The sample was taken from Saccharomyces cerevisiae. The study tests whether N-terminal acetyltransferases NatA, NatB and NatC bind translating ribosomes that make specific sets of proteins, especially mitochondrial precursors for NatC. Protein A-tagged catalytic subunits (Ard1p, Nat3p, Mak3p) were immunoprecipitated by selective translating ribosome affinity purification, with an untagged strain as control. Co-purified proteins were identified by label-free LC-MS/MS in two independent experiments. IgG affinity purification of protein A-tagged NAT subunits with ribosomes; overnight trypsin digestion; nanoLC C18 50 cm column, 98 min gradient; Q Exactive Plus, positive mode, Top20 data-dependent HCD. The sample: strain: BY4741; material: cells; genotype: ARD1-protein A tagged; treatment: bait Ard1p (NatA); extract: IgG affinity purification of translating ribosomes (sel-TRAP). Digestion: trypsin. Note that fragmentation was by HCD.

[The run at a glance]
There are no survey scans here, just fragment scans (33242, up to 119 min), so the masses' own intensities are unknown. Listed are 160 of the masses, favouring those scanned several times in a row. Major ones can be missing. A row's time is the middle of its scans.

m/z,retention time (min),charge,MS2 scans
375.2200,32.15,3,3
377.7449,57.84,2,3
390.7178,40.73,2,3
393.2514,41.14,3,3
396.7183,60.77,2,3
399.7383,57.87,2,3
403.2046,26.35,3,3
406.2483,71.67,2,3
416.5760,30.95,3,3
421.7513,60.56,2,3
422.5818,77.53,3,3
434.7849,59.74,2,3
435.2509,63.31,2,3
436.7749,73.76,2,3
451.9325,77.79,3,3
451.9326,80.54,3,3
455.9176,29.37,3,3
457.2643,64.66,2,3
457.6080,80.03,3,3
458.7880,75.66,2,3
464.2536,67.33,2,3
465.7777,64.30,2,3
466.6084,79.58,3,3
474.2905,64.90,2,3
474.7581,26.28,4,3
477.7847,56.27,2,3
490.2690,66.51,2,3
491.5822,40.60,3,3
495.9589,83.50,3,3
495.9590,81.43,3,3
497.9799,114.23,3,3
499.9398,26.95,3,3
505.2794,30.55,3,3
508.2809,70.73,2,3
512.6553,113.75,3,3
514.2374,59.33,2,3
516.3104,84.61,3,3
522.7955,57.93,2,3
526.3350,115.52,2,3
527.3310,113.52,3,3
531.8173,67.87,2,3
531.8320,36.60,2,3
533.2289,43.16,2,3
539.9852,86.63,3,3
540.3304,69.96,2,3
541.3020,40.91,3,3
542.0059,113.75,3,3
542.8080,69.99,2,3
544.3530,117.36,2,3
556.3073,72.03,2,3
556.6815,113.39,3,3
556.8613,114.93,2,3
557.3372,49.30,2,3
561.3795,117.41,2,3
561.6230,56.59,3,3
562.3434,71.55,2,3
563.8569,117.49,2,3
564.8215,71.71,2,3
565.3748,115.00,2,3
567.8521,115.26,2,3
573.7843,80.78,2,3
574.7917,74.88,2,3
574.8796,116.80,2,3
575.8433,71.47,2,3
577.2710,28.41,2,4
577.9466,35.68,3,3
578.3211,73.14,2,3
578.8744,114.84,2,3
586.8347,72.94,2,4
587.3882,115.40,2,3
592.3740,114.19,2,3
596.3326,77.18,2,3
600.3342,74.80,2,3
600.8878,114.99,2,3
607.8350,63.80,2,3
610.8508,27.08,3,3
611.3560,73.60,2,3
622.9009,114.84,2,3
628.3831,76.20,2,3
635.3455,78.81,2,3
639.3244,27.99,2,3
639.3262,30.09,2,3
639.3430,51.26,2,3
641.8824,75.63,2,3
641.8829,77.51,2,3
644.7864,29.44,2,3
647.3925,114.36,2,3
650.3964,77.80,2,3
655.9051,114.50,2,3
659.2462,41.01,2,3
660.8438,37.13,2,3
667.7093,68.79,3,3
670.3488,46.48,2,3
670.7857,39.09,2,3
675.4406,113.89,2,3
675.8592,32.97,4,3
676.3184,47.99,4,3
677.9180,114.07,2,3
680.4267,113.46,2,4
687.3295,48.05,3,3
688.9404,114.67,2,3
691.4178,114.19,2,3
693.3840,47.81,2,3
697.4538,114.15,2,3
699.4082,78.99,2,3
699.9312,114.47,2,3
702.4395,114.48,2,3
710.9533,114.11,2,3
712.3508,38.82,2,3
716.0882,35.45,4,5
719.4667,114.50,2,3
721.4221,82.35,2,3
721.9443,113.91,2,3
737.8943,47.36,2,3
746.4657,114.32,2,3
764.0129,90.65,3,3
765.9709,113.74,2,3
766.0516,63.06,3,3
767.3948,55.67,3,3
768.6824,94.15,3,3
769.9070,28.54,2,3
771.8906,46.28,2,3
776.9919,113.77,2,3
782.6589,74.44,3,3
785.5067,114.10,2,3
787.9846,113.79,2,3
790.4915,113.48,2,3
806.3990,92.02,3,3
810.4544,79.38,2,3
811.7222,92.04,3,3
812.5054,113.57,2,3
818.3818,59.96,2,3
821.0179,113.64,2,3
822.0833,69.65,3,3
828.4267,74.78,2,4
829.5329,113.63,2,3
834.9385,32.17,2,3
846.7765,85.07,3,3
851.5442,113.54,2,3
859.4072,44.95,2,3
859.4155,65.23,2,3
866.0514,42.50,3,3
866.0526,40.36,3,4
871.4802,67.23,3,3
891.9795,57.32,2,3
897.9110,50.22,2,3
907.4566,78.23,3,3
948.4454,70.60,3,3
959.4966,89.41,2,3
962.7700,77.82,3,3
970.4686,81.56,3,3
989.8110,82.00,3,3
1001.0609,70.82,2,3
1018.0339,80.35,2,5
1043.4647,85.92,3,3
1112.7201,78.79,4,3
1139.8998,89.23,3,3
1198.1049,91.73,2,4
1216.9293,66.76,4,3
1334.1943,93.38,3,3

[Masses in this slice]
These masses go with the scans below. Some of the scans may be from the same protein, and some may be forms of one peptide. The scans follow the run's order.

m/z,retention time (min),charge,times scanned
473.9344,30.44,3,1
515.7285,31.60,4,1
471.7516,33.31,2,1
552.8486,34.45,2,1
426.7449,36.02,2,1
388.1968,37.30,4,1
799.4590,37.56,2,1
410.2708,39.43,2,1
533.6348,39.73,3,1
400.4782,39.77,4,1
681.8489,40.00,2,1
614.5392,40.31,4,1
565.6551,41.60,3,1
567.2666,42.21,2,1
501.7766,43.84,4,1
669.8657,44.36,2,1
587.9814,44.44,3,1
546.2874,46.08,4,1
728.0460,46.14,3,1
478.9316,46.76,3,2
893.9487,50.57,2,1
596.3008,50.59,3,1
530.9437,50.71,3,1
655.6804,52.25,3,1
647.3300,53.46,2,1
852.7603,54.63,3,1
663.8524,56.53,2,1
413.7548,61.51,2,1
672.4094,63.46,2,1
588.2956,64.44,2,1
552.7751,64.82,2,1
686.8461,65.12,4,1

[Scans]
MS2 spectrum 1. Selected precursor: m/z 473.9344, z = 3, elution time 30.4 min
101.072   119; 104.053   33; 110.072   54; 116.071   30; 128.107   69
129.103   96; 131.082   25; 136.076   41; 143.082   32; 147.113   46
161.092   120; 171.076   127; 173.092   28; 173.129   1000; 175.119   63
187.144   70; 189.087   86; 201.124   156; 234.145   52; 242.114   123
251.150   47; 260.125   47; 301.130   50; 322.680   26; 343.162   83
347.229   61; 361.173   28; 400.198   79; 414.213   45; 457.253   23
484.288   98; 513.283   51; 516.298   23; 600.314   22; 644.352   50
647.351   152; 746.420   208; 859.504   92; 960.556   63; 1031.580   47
Explained peaks: y1 at 147.113, y2 at 234.145, y3 at 347.229, y4 at 484.288, y5 at 647.351, y6 at 746.420, y7 at 859.504, y8 at 960.556, y9 at 1031.580, y9++ at 516.298, b2 at 201.124, y1-H2O at 129.103, a2 at 173.129, internal TS-CO at 161.092, internal TS-H2O at 171.076, internal AT at 173.092, internal TS at 189.087, internal TSA-H2O at 242.114, internal HL at 251.150, internal TSA at 260.125, internal YH at 301.130, internal TSAT at 361.173, internal VYH at 400.198, internal YHL at 414.213, internal IVYH at 513.283, Imm-H at 110.072, Imm-Y at 136.076
Assignment: TVTSATIVYHLSK - very high, 99%
Protein: ATP-dependent helicase NAM7 (NAM7, P30771)

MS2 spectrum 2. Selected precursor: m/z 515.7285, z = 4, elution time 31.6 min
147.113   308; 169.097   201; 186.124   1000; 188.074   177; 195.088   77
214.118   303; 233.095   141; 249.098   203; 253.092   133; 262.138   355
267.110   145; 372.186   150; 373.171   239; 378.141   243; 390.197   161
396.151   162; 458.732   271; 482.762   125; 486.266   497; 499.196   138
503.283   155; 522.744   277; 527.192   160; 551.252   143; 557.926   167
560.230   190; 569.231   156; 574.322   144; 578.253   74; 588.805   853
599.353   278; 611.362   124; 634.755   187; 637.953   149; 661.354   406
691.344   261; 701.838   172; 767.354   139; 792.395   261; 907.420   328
Explained peaks: y1 at 147.113, y2 at 262.138, y3 at 390.197, y4 at 503.283, y5 at 574.322, y6 at 661.354, y7 at 792.395, y8 at 907.420, y9++ at 522.744, y10++ at 551.252, y13++ at 701.838, y14++ at 767.354, b4 at 527.192, b11++ at 634.755, y3-H2O at 372.186, y3-NH3 at 373.171, a2 at 233.095, a4 at 499.196, internal EEH-H2O at 378.141, internal EEH at 396.151
Assignment: MEEHMSTLGHDMSALQDK - very high, 99%
Protein: Nucleolar GTP-binding protein 1 (NOG1, Q02892)

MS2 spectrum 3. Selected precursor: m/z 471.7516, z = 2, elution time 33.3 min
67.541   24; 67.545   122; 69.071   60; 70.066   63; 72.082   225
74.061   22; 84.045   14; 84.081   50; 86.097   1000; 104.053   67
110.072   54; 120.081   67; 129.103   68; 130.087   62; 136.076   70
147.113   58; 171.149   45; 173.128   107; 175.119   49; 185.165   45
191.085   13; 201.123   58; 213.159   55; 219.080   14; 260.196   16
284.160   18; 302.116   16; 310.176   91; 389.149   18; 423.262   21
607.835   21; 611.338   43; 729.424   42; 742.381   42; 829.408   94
Explained peaks: y1 at 147.113, y2 at 310.176, y3 at 423.262, y5 at 611.338, y6 at 742.381, y7 at 829.408, b2 at 201.123, y1-H2O at 129.103, y1-NH3 at 130.087, a2 at 173.128, internal SM-CO at 191.085, internal SM at 219.080, Imm-T at 74.061, Imm-K-NH3 at 84.081, Imm-L/I at 86.097, Imm-M at 104.053, Imm-Y at 136.076
Assignment: ISMSTLYK - very high, 99%
Protein: Nucleolar pre-ribosomal-associated protein 2 (URB2, P47108)

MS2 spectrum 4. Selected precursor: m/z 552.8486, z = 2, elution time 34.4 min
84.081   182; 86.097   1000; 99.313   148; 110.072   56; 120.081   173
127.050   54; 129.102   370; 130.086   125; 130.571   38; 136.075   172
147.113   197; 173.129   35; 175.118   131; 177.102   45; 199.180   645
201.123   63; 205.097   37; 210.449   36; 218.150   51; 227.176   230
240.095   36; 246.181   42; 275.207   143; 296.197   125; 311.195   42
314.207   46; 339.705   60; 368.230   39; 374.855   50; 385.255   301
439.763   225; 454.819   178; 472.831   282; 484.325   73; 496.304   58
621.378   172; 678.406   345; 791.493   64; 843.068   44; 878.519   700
Explained peaks: y1 at 175.118, y3 at 385.255, y4 at 484.325, y6 at 678.406, y6++ at 339.705, y7 at 791.493, y8 at 878.519, y8++ at 439.763, y9++ at 496.304, b2 at 227.176, b3 at 314.207, b6 at 621.378, b6++ at 311.195, y3-NH3 at 368.230, b3-H2O at 296.197, a2 at 199.180, internal IS-CO at 173.129, internal IS at 201.123, Imm-L/I at 86.097, Imm-H at 110.072
Assignment: LISLGHVPIR - very high, 99%
Protein: ATP-dependent helicase NAM7 (NAM7, P30771)

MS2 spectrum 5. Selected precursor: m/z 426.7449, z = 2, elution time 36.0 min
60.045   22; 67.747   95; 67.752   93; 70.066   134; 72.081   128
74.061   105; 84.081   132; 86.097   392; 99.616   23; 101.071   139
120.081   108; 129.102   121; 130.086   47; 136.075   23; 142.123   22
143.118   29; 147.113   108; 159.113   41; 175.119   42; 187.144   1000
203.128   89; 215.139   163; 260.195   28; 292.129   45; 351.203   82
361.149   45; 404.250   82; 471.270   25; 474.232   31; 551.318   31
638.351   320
Explained peaks: y1 at 147.113, y2 at 260.195, y4 at 404.250, y5 at 551.318, y6 at 638.351, b2 at 215.139, y1-H2O at 129.102, y1-NH3 at 130.086, a1 at 74.061, a2 at 187.144, internal SFG at 292.129, Imm-S at 60.045, Imm-K-NH3 at 84.081, Imm-L/I at 86.097, Imm-F at 120.081
Assignment: TLSFGSLK - very high, 99%
Protein: rRNA biogenesis protein RRP36 (RRP36, Q12481)

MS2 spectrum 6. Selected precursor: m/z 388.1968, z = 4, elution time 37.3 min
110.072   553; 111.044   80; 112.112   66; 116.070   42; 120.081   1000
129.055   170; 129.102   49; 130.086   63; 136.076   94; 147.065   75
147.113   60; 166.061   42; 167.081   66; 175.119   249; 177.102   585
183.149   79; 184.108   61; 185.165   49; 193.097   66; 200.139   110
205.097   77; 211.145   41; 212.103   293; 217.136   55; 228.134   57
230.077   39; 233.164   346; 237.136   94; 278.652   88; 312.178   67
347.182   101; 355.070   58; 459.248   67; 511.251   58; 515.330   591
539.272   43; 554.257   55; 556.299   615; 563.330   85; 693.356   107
Explained peaks: y1 at 175.119, y2 at 312.178, y3 at 459.248, y4 at 556.299, y4++ at 278.652, y5 at 693.356, y5++ at 347.182, y8++ at 511.251, b2 at 205.097, y4-NH3 at 539.272, a2 at 177.102, internal PN-CO at 184.108, internal NI-CO at 200.139, internal PN at 212.103, internal NI at 228.134, internal ND at 230.077, internal VH at 237.136, internal PNIND at 554.257, Imm-H at 110.072, Imm-F at 120.081
Assignment: GFPNINDVHPFHR - very high, 99%
Protein: Nucleolar GTP-binding protein 1 (NOG1, Q02892)

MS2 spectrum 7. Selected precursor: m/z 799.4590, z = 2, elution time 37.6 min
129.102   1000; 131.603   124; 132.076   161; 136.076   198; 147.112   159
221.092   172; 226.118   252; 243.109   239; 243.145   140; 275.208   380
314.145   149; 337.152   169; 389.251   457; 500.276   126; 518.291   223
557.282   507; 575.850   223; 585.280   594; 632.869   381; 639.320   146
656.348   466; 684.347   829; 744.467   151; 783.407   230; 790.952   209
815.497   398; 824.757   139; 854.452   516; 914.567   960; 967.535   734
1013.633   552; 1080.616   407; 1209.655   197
Explained peaks: y1 at 147.112, y2 at 275.208, y3 at 389.251, y4 at 518.291, y6 at 744.467, y7 at 815.497, y8 at 914.567, y9 at 1013.633, y10++ at 575.850, y11++ at 632.869, b2 at 221.092, b5 at 585.280, b6 at 684.347, b7 at 783.407, b8 at 854.452, b9 at 967.535, b10 at 1080.616, b11 at 1209.655, y1-H2O at 129.102, y4-H2O at 500.276, a5 at 557.282, a6 at 656.348, prec-NH3++ at 790.952, internal NK at 243.145, Imm-Y at 136.076
Assignment: YGLNHVVALIENKK - very high, 99%
Protein: Large ribosomal subunit protein eL8A (RPL8A, P17076)

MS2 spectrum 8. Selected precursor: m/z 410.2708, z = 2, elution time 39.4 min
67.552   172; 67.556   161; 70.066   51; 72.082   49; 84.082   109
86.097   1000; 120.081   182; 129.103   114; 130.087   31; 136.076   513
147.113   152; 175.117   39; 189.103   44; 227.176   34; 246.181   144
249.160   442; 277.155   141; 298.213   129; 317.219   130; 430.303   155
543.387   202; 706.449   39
Explained peaks: y1 at 147.113, y2 at 246.181, y3 at 317.219, y4 at 430.303, y5 at 543.387, y6 at 706.449, b2 at 277.155, y1-H2O at 129.103, y1-NH3 at 130.087, a2 at 249.160, internal II at 227.176, internal IIA at 298.213, Imm-V at 72.082, Imm-K-NH3 at 84.082, Imm-L/I at 86.097, Imm-Y at 136.076
Assignment: LYIIAVK - very high, 99%
Protein: Large ribosomal subunit protein uL14A (RPL23A, P0CX41)

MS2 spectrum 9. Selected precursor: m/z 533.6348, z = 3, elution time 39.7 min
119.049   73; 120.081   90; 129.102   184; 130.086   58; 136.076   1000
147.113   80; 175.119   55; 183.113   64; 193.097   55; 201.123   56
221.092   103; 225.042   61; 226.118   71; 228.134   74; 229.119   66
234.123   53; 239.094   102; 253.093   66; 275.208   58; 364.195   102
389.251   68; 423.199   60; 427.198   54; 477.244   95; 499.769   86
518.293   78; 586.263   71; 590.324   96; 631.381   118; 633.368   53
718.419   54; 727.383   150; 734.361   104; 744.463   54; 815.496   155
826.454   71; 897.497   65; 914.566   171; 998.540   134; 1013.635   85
Against scan 7, the neutral mass is about 0.98 Da heavier. Recurring here: that scan's y1, y2, y3, y4, y6, y7, y8 and y9. Moved by the same mass, divided by the ion's charge: that scan's b5 to 586.263, y11++ to 633.368.
Explained peaks: y1 at 147.113, y2 at 275.208, y3 at 389.251, y4 at 518.293, y5 at 631.381, y6 at 744.463, y7 at 815.496, y8 at 914.566, y9 at 1013.635, y11++ at 633.368, y13++ at 718.419, b2 at 221.092, b5 at 586.263, y1-H2O at 129.102, y1-NH3 at 130.086, a2 at 193.097, internal LN[+0.9840]-CO at 201.123, internal LN[+0.9840] at 229.119, internal N[+0.9840]H at 253.093, internal GLN[+0.9840]H at 423.199, Imm-Y at 136.076
Assignment: YGLN[+0.9840]HVVALIENKK - high, 95%
Protein: Large ribosomal subunit protein eL8A (RPL8A, P17076)

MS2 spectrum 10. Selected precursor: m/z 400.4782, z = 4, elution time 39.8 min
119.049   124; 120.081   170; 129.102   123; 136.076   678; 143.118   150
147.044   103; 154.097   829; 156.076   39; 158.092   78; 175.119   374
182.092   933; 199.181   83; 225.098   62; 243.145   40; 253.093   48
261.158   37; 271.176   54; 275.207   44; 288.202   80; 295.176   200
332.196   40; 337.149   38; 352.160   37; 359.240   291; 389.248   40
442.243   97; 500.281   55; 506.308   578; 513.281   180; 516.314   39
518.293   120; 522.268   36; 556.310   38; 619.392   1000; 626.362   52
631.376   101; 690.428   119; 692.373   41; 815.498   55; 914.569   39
Same neutral mass as scan 9, in a different charge state and at about the same time. The peaks in common include scan 9's y2, y3, y4, y5, y7 and y8.
Explained peaks: y2 at 275.207, y3 at 389.248, y4 at 518.293, y5 at 631.376, y7 at 815.498, y8 at 914.569, y1-H2O at 129.102, y4-H2O at 500.281, Imm-Y at 136.076
Assignment: YGLN[+0.9840]HVVALIENKK - moderate, 80%
Protein: Large ribosomal subunit protein eL8A (RPL8A, P17076), if the peptide is right

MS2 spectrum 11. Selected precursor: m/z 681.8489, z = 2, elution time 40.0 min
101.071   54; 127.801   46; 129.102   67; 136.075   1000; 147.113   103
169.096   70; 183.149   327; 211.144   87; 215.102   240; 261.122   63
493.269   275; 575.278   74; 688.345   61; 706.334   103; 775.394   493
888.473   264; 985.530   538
Explained peaks: y1 at 147.113, y5 at 575.278, y7 at 775.394, y8 at 888.473, y9 at 985.530, y9++ at 493.269, b2 at 215.102, y1-H2O at 129.102, internal PI-CO at 183.149, internal PI at 211.144, internal YP at 261.122, Imm-Q at 101.071, Imm-Y at 136.075
Assignment: VDYPISLNDAQK - very high, 99%
Protein: Protein SIS1 (SIS1, P25294)

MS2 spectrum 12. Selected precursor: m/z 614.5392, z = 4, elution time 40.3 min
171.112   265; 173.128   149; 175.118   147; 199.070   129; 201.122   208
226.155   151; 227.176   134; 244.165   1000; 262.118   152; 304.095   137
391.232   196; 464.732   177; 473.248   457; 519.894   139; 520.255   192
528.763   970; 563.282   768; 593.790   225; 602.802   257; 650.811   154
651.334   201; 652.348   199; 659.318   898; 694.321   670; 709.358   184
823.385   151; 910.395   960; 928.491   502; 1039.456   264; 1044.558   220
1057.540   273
Explained peaks: y2 at 244.165, y3 at 391.232, y5 at 563.282, y6 at 694.321, y8 at 910.395, b8++ at 464.732, b9++ at 528.763, b11++ at 659.318, y2-H2O at 226.155, b9-NH3++ at 520.255, b10-NH3++ at 593.790, b11-NH3++ at 650.811, internal FN at 262.118, internal MGD at 304.095
Assignment: KTERPMNAQFNVESEMGDFPK - high, 90%
Protein: ATP-dependent helicase NAM7 (NAM7, P30771)

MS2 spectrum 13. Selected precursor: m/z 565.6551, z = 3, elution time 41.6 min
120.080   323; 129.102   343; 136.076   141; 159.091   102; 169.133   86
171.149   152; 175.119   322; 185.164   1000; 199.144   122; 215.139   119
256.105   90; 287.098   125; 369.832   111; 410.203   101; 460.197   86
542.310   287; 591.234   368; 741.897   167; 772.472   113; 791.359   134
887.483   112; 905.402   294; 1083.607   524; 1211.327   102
Explained peaks: y1 at 175.119, y6 at 772.472, y7 at 887.483, y9 at 1083.607, y9++ at 542.310, y14++ at 741.897, a2 at 185.164, internal GGGD at 287.098
Assignment: LVGGGDLPVDKEILNR - high, 90%
Protein: MAP-homologous protein 1 (MHP1, P43638)

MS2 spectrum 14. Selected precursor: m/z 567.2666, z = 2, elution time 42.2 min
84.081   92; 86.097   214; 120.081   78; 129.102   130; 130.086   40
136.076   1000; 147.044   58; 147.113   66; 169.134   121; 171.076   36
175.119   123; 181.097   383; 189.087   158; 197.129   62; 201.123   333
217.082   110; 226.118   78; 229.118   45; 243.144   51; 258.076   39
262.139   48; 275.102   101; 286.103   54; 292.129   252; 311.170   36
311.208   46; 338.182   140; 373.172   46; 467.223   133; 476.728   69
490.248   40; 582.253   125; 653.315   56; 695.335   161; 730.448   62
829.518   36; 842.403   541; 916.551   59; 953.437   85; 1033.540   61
Explained peaks: y1 at 175.119, y2 at 338.182, y3 at 467.223, y4 at 582.253, y5 at 695.335, y6 at 842.403, b2 at 292.129, y7-NH3 at 953.437, y7-H2O++ at 476.728, b2-NH3 at 275.102, internal LD-CO at 201.123, internal LD at 229.118, Imm-L/I at 86.097, Imm-F at 120.081, Imm-Y at 136.076
Assignment: YQFLDEYR - very high, 99%
Protein: rRNA biogenesis protein RRP36 (RRP36, Q12481)

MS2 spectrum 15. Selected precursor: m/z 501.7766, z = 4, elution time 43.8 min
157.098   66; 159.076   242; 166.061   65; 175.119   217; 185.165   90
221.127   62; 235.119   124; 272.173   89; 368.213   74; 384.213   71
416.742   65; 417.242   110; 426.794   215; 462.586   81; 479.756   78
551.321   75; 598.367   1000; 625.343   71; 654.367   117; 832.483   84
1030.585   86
Explained peaks: y1 at 175.119, y5 at 598.367, y6++ at 368.213, y7 at 832.483, y7++ at 416.742, y9 at 1030.585, y10++ at 551.321, y12+++ at 462.586, b2 at 159.076, internal GV at 157.098, internal PH at 235.119
Assignment: TGVLTFHFAPTPHPINVR - high, 90%
Protein: Manganese resistance protein MNR2 (MNR2, P35724)

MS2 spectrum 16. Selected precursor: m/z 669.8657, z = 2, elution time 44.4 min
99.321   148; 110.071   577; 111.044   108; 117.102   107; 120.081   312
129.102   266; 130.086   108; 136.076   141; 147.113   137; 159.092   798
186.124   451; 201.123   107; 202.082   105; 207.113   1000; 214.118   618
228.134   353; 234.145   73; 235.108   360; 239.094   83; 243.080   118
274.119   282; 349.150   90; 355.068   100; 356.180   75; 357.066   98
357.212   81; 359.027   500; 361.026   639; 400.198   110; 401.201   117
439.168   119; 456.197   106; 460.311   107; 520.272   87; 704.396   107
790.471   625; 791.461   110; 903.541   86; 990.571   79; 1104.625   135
Explained peaks: y1 at 147.113, y4 at 460.311, y7 at 790.471, y8 at 903.541, y9 at 990.571, y10 at 1104.625, b2 at 235.108, b3 at 349.150, y1-H2O at 129.102, y1-NH3 at 130.086, a2 at 207.113, Imm-F at 120.081
Assignment: SFNSITTQSLLK - very high, 99%
Protein: DASH complex subunit DUO1 (DUO1, P53168)

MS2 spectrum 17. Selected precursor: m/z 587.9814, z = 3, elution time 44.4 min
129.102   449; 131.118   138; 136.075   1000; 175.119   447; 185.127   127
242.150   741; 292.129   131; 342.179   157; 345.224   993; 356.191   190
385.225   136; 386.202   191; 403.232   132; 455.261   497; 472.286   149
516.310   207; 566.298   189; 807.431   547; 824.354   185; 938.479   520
Explained peaks: y3 at 403.232, y4 at 516.310, y6 at 807.431, y7 at 938.479, b2 at 242.150, b3 at 356.191, b4 at 455.261, y1-H2O at 129.102, y3-NH3 at 386.202, b5-NH3 at 566.298, internal YQ at 292.129, internal QNV at 342.179, Imm-Y at 136.075
Assignment: LQNVQLQMYQLQQK - very high, 99%
Protein: Serine/threonine-protein kinase AKL1 (AKL1, P38080)

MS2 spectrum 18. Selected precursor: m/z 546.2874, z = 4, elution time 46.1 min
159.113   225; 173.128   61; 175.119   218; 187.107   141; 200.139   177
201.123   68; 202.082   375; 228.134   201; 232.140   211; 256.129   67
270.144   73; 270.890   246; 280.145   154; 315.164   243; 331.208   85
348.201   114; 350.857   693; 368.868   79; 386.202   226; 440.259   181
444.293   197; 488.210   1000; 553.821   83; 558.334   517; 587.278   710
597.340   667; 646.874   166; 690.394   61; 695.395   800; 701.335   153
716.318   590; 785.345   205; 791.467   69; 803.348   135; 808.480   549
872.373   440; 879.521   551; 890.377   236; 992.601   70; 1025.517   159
Explained peaks: y1 at 175.119, y2 at 232.140, y3 at 331.208, y4 at 444.293, y5 at 558.334, y6 at 695.395, y6++ at 348.201, y7 at 808.480, y8 at 879.521, y8++ at 440.259, y9 at 992.601, y10++ at 553.821, y11++ at 597.340, y12++ at 646.874, y13++ at 690.394, b4 at 488.210, b5 at 587.278, b6 at 716.318, b7 at 803.348, b8 at 890.377, b7-H2O at 785.345, b8-H2O at 872.373, internal SV-CO at 159.113, internal SV at 187.107, internal NL-CO at 200.139, internal SN at 202.082, internal NL at 228.134, internal SNL at 315.164, internal SNLA at 386.202
Assignment: SREDVESSVSNLALHNLVGR - very high, 99%
Protein: ATP-dependent helicase NAM7 (NAM7, P30771)

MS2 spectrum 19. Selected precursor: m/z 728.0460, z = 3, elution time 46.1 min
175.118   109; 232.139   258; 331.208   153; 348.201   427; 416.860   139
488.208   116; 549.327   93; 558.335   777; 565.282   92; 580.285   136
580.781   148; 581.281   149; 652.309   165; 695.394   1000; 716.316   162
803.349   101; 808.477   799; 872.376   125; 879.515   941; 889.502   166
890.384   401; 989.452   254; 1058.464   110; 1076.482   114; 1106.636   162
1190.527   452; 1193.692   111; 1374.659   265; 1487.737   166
Same neutral mass as scan 18, at another charge and at about the same time. Recurring here: that scan's y1, y2, y3, y5, y6, y6++, y7 and y8.
Explained peaks: y1 at 175.118, y2 at 232.139, y3 at 331.208, y5 at 558.335, y6 at 695.394, y6++ at 348.201, y7 at 808.477, y8 at 879.515, y10 at 1106.636, b4 at 488.208, b6 at 716.316, b7 at 803.349, b8 at 890.384, b9 at 989.452, b10 at 1076.482, b11 at 1190.527, b12++ at 652.309, b13 at 1374.659, b14 at 1487.737, b8-H2O at 872.376, b10-H2O at 1058.464
Assignment: SREDVESSVSNLALHNLVGR - very high, 99%
Protein: ATP-dependent helicase NAM7 (NAM7, P30771)

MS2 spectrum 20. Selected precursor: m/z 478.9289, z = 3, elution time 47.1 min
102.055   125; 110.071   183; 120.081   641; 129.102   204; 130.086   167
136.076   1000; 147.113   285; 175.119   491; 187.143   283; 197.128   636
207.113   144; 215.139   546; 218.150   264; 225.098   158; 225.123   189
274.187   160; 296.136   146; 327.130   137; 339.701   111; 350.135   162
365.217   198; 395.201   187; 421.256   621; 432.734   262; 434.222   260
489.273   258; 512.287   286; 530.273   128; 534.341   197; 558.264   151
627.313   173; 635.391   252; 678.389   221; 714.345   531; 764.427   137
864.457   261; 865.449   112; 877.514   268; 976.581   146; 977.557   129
Explained peaks: y1 at 175.119, y2 at 274.187, y3 at 421.256, y4 at 534.341, y5 at 635.391, y6 at 764.427, y7 at 877.514, y8 at 976.581, b5 at 558.264, a2 at 207.113, a5 at 530.273, internal TL-CO at 187.143, internal TL-H2O at 197.128, internal TL at 215.139, internal SH at 225.098, internal ASH at 296.136, internal ASHV at 395.201, Imm-E at 102.055, Imm-H at 110.071, Imm-F at 120.081, Imm-Y at 136.076
Assignment: YASHVLETLFVR - very high, 99%
Protein: Nucleolar protein 9 (NOP9, P47077)

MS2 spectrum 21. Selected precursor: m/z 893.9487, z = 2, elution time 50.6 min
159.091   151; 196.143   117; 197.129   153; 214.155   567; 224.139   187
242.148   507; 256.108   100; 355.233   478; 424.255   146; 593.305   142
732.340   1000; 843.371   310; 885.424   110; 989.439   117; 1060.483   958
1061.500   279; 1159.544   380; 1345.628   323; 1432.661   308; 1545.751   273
Explained peaks: y6 at 732.340, y8 at 989.439, y9 at 1060.483, y10 at 1159.544, y11 at 1345.628, y12 at 1432.661, y13 at 1545.751, b2 at 242.148, b3 at 355.233, y7-NH3 at 843.371, b2-H2O at 224.139, b4-H2O at 424.255, a2 at 214.155, prec-NH3++ at 885.424, Imm-W at 159.091
Assignment: QLLSWVAEQPTEEEK - very high, 99%
Protein: ATP-dependent helicase NAM7 (NAM7, P30771)

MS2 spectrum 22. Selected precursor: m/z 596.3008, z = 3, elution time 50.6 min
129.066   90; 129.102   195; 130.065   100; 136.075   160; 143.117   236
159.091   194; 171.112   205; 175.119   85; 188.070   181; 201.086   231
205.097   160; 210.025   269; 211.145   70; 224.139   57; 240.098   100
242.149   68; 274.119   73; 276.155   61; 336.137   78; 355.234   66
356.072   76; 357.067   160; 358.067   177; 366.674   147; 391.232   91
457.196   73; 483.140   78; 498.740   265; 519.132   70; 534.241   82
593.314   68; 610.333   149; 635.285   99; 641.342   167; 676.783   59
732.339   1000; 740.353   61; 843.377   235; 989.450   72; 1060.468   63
Same neutral mass as scan 21, in a different charge state and at about the same time. Shared peaks include that scan's b2, b3, y6, y8 and y9.
Explained peaks: y2 at 276.155, y4 at 534.241, y5 at 635.285, y6 at 732.339, y6++ at 366.674, y8 at 989.450, y9 at 1060.468, b2 at 242.149, b3 at 355.234, y1-H2O at 129.102, y7-NH3 at 843.377, b2-H2O at 224.139, b5-H2O at 610.333, internal PTEE at 457.196, Imm-W at 159.091
Assignment: QLLSWVAEQPTEEEK - very high, 99%
Protein: ATP-dependent helicase NAM7 (NAM7, P30771)

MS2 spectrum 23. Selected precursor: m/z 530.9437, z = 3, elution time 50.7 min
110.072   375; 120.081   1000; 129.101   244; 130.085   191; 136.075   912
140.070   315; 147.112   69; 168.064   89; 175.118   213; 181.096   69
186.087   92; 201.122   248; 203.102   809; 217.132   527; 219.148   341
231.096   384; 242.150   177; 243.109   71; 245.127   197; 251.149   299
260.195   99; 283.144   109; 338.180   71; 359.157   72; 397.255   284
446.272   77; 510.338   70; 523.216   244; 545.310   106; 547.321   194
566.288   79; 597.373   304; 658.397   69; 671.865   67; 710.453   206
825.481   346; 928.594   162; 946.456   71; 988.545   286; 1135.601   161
Explained peaks: y1 at 147.112, y2 at 260.195, y3 at 397.255, y4 at 510.338, y5 at 597.373, y6 at 710.453, y7 at 825.481, y8 at 988.545, y9 at 1135.601, b2 at 231.096, b3 at 359.157, y1-H2O at 129.101, y1-NH3 at 130.085, y11-H2O++ at 671.865, a2 at 203.102, internal LS at 201.122, internal PF-CO at 217.132, internal PF at 245.127, internal LH at 251.149, internal SLH at 338.180, internal PFYD at 523.216, Imm-H at 110.072, Imm-F at 120.081, Imm-Y at 136.075
Assignment: TEQPFYDLSLHLK - very high, 99%
Protein: Ubiquitin carboxyl-terminal hydrolase 10 (UBP10, P53874)

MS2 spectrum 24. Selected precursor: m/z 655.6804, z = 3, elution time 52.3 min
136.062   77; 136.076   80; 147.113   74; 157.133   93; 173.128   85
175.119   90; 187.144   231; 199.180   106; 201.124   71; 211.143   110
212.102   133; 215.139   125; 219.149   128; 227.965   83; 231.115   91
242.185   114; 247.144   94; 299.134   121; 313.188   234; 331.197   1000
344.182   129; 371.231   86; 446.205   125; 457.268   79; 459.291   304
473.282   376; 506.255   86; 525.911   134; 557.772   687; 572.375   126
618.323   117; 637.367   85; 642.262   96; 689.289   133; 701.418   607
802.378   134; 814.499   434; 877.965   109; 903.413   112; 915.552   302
Explained peaks: y1 at 147.113, y3 at 331.197, y4 at 459.291, y5 at 572.375, y6 at 701.418, y7 at 814.499, y8 at 915.552, b2 at 211.143, b7 at 802.378, b8 at 903.413, y3-H2O at 313.188, internal TL-CO at 187.144, internal PN at 212.102, internal TL at 215.139, internal LK at 242.185, internal PNS at 299.134, internal TLE at 344.182, internal ELK at 371.231, internal PNSF at 446.205, internal TLEL at 457.268, internal PNSFQD at 689.289
Assignment: LPNSFQDTFTLELKPSK - very high, 99%
Protein: ATP-dependent helicase NAM7 (NAM7, P30771)

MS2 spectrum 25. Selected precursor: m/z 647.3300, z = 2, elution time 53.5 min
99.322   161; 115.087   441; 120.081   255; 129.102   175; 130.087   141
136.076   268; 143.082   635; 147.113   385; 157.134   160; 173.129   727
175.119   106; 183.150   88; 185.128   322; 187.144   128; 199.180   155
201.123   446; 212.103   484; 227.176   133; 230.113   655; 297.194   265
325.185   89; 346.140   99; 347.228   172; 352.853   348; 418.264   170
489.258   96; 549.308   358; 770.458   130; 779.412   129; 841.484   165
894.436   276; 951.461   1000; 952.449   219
Explained peaks: y1 at 147.113, y3 at 347.228, y4 at 418.264, y5 at 549.308, y7 at 779.412, y8 at 894.436, y9 at 951.461, b2 at 143.082, b3 at 230.113, y1-H2O at 129.102, y1-NH3 at 130.087, b3-H2O at 212.103, b4-H2O at 325.185, a2 at 115.087, internal SL-CO at 173.129, internal SL at 201.123, internal DMV at 346.140
Assignment: AASLGDMVMATVK - very high, 99%
Protein: Large ribosomal subunit protein uL14A (RPL23A, P0CX41)

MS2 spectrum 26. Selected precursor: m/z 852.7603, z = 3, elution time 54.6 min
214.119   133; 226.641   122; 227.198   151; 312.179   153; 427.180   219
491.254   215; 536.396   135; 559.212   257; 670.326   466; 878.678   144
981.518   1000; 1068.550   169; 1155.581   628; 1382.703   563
Explained peaks: y2 at 312.179, y5 at 670.326, y8 at 981.518, y8++ at 491.254, y9 at 1068.550, y10 at 1155.581, y12 at 1382.703, b4-NH3 at 427.180, internal VN at 214.119
Assignment: QSLDLNFQEVNLSSPTLTQEHR - high, 90%
Protein: Serine/threonine-protein kinase AKL1 (AKL1, P38080)

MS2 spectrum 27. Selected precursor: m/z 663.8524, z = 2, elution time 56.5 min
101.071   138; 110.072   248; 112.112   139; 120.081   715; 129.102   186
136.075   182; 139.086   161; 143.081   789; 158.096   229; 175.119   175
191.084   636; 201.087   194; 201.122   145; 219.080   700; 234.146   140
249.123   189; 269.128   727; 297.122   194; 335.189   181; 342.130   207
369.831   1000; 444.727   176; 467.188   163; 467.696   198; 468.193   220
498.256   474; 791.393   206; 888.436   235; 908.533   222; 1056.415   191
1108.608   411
Explained peaks: y2 at 234.146, y3 at 335.189, y4 at 498.256, y8 at 908.533, y10 at 1108.608, b2 at 219.080, y1-H2O at 129.102, a2 at 191.084, Imm-Y at 136.075
Assignment: SMAEALLLYTSK - high, 90%
Protein: Ubiquitin carboxyl-terminal hydrolase 10 (UBP10, P53874)

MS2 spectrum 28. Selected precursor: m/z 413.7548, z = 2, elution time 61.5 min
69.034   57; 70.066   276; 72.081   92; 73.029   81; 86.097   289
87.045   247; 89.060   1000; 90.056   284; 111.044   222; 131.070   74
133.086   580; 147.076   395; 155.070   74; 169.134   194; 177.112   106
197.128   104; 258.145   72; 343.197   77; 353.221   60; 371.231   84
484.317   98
Explained peaks: y1 at 90.056, y2 at 147.076, y4 at 343.197, b4 at 371.231, b5 at 484.317, b4-H2O at 353.221, internal SLG at 258.145, Imm-P at 70.066, Imm-V at 72.081, Imm-L/I at 86.097
Assignment: ISLGLPVGA - very high, 99%
Protein: Large ribosomal subunit protein uL14A (RPL23A, P0CX41)

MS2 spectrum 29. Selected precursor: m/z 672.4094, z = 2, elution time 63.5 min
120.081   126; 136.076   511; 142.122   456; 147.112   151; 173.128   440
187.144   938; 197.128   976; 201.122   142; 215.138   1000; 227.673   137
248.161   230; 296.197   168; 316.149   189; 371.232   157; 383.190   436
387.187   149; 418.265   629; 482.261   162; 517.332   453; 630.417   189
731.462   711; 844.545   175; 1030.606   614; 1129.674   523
Explained peaks: y1 at 147.112, y2 at 248.161, y4 at 418.265, y5 at 517.332, y6 at 630.417, y7 at 731.462, y8 at 844.545, y10 at 1030.606, y11 at 1129.674, b2 at 215.138, b2-H2O at 197.128, b3-H2O at 296.197, b5-H2O at 482.261, a2 at 187.144, internal TV-CO at 173.128, internal TV at 201.122, internal TVD at 316.149, internal TVDA at 387.187
Assignment: ITVDALTLVGITK - very high, 99%
Protein: Myosin-2 (MYO2, P19524)

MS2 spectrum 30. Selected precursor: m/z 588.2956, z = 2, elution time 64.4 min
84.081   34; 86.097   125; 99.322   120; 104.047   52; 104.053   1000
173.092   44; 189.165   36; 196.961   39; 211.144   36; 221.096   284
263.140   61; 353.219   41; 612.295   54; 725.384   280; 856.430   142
Explained peaks: y2 at 221.096, b2 at 211.144, b4 at 353.219, b8 at 725.384, b9 at 856.430, Imm-L/I at 86.097, Imm-M at 104.053
Assignment: LPAASLGDMVMA - high, 85%
Protein: Large ribosomal subunit protein uL14A (RPL23A, P0CX41)

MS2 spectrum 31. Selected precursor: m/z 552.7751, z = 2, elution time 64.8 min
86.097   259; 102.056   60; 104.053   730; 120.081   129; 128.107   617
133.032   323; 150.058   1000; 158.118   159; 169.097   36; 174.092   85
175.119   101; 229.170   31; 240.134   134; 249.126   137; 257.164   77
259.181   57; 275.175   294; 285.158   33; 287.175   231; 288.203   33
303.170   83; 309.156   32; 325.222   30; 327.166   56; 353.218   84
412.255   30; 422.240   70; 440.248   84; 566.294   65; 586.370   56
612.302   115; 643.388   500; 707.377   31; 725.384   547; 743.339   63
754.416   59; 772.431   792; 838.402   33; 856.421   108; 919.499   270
Against scan 30, the neutral mass is about 71.04 Da lighter. Shared peaks include that scan's b4, b8 and b9. Shifted by that mass: scan 30's y2 to 150.058 (y1 here).
Explained peaks: y1 at 150.058, y2 at 249.126, b4 at 353.218, b5 at 440.248, b8 at 725.384, b9 at 856.421, b5-H2O at 422.240, b8-H2O at 707.377, b9-H2O at 838.402, a4 at 325.222, a5 at 412.255, internal PA at 169.097, internal PAA at 240.134, internal PAAS at 327.166, Imm-L/I at 86.097, Imm-M at 104.053
Assignment: LPAASLGDMVM - very high, 99%
Protein: Large ribosomal subunit protein uL14A (RPL23A, P0CX41)

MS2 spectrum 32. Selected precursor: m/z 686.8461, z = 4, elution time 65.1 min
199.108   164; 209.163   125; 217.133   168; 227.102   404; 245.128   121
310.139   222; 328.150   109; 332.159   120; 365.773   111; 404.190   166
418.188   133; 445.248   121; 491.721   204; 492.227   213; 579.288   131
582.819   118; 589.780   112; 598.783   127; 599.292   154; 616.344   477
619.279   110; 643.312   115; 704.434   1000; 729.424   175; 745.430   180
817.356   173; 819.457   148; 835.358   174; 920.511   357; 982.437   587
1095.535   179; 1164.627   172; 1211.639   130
Explained peaks: y6 at 704.434, y7 at 819.457, y8 at 920.511, y10 at 1164.627, y10++ at 582.819, b8 at 835.358, b8++ at 418.188, b9 at 982.437, b9++ at 491.721, b9+++ at 328.150, b10 at 1095.535, b11++ at 598.783, b8-H2O at 817.356, b11-H2O++ at 589.780, internal TP at 199.108, internal PF-CO at 217.133, internal PE at 227.102, internal PF at 245.128, internal PFS at 332.159, b9++ isotope at 492.227
Assignment: GHEHSSSIFITPETGPFTDPFSLIK - high, 90%
Protein: Myosin-2 (MYO2, P19524)

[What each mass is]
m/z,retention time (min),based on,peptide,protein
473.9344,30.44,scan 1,TVTSATIVYHLSK,NAM7
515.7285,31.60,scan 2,MEEHMSTLGHDMSALQDK,NOG1
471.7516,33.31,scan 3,ISMSTLYK,URB2
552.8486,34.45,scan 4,LISLGHVPIR,NAM7
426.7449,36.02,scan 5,TLSFGSLK,RRP36
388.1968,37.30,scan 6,GFPNINDVHPFHR,NOG1
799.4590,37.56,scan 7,YGLNHVVALIENKK,RPL8A
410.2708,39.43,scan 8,LYIIAVK,RPL23A
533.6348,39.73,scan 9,YGLN[+0.9840]HVVALIENKK,RPL8A
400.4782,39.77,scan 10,YGLN[+0.9840]HVVALIENKK (uncertain),"RPL8A, if the peptide is right"
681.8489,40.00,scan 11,VDYPISLNDAQK,SIS1
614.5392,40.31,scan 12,KTERPMNAQFNVESEMGDFPK,NAM7
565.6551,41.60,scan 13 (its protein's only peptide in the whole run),LVGGGDLPVDKEILNR,MHP1 (rests on one peptide)
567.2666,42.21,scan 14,YQFLDEYR,RRP36
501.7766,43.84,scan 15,TGVLTFHFAPTPHPINVR,MNR2
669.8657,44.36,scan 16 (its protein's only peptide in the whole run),SFNSITTQSLLK,DUO1 (rests on one peptide)
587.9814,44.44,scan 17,LQNVQLQMYQLQQK,AKL1
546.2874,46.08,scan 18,SREDVESSVSNLALHNLVGR,NAM7
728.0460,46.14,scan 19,SREDVESSVSNLALHNLVGR,NAM7
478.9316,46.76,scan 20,YASHVLETLFVR,NOP9
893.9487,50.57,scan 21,QLLSWVAEQPTEEEK,NAM7
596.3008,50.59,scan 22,QLLSWVAEQPTEEEK,NAM7
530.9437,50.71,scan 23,TEQPFYDLSLHLK,UBP10
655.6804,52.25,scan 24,LPNSFQDTFTLELKPSK,NAM7
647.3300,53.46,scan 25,AASLGDMVMATVK,RPL23A
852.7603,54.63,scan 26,QSLDLNFQEVNLSSPTLTQEHR,AKL1
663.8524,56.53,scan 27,SMAEALLLYTSK,UBP10
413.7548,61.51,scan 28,ISLGLPVGA,RPL23A
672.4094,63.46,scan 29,ITVDALTLVGITK,MYO2
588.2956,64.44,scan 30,LPAASLGDMVMA,RPL23A
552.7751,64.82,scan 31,LPAASLGDMVM,RPL23A
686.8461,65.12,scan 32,GHEHSSSIFITPETGPFTDPFSLIK,MYO2

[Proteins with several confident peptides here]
- Scans 1, 4, 12, 18, 19, 21, 22 and 24: 6 peptides of ATP-dependent helicase NAM7 (NAM7, P30771). These scans cover residues 173-187, 320-336, 437-449, 486-505, 624-633 and 856-876 of its 971 residues.
- Scans 2 and 6: 2 peptides of Nucleolar GTP-binding protein 1 (NOG1, Q02892). These scans cover residues 67-79 and 531-548 of its 647 residues.
- Scans 5 and 14: 2 peptides of rRNA biogenesis protein RRP36 (RRP36, Q12481). These scans cover residues 48-55 and 177-184 of its 300 residues.
- Scans 8, 25, 28, 30 and 31: 5 peptides of Large ribosomal subunit protein uL14A (RPL23A, P0CX41). These scans cover residues 13-21, 34-40 and 49-63 of its 137 residues.
- Scans 17 and 26: 2 peptides of Serine/threonine-protein kinase AKL1 (AKL1, P38080). These scans cover residues 348-361 and 959-980 of its 1108 residues.
- Scans 23 and 27: 2 peptides of Ubiquitin carboxyl-terminal hydrolase 10 (UBP10, P53874). These scans cover residues 89-100 and 509-521 of its 792 residues.
- Scans 29 and 32: 2 peptides of Myosin-2 (MYO2, P19524). These scans cover residues 316-328 and 1514-1538 of its 1574 residues.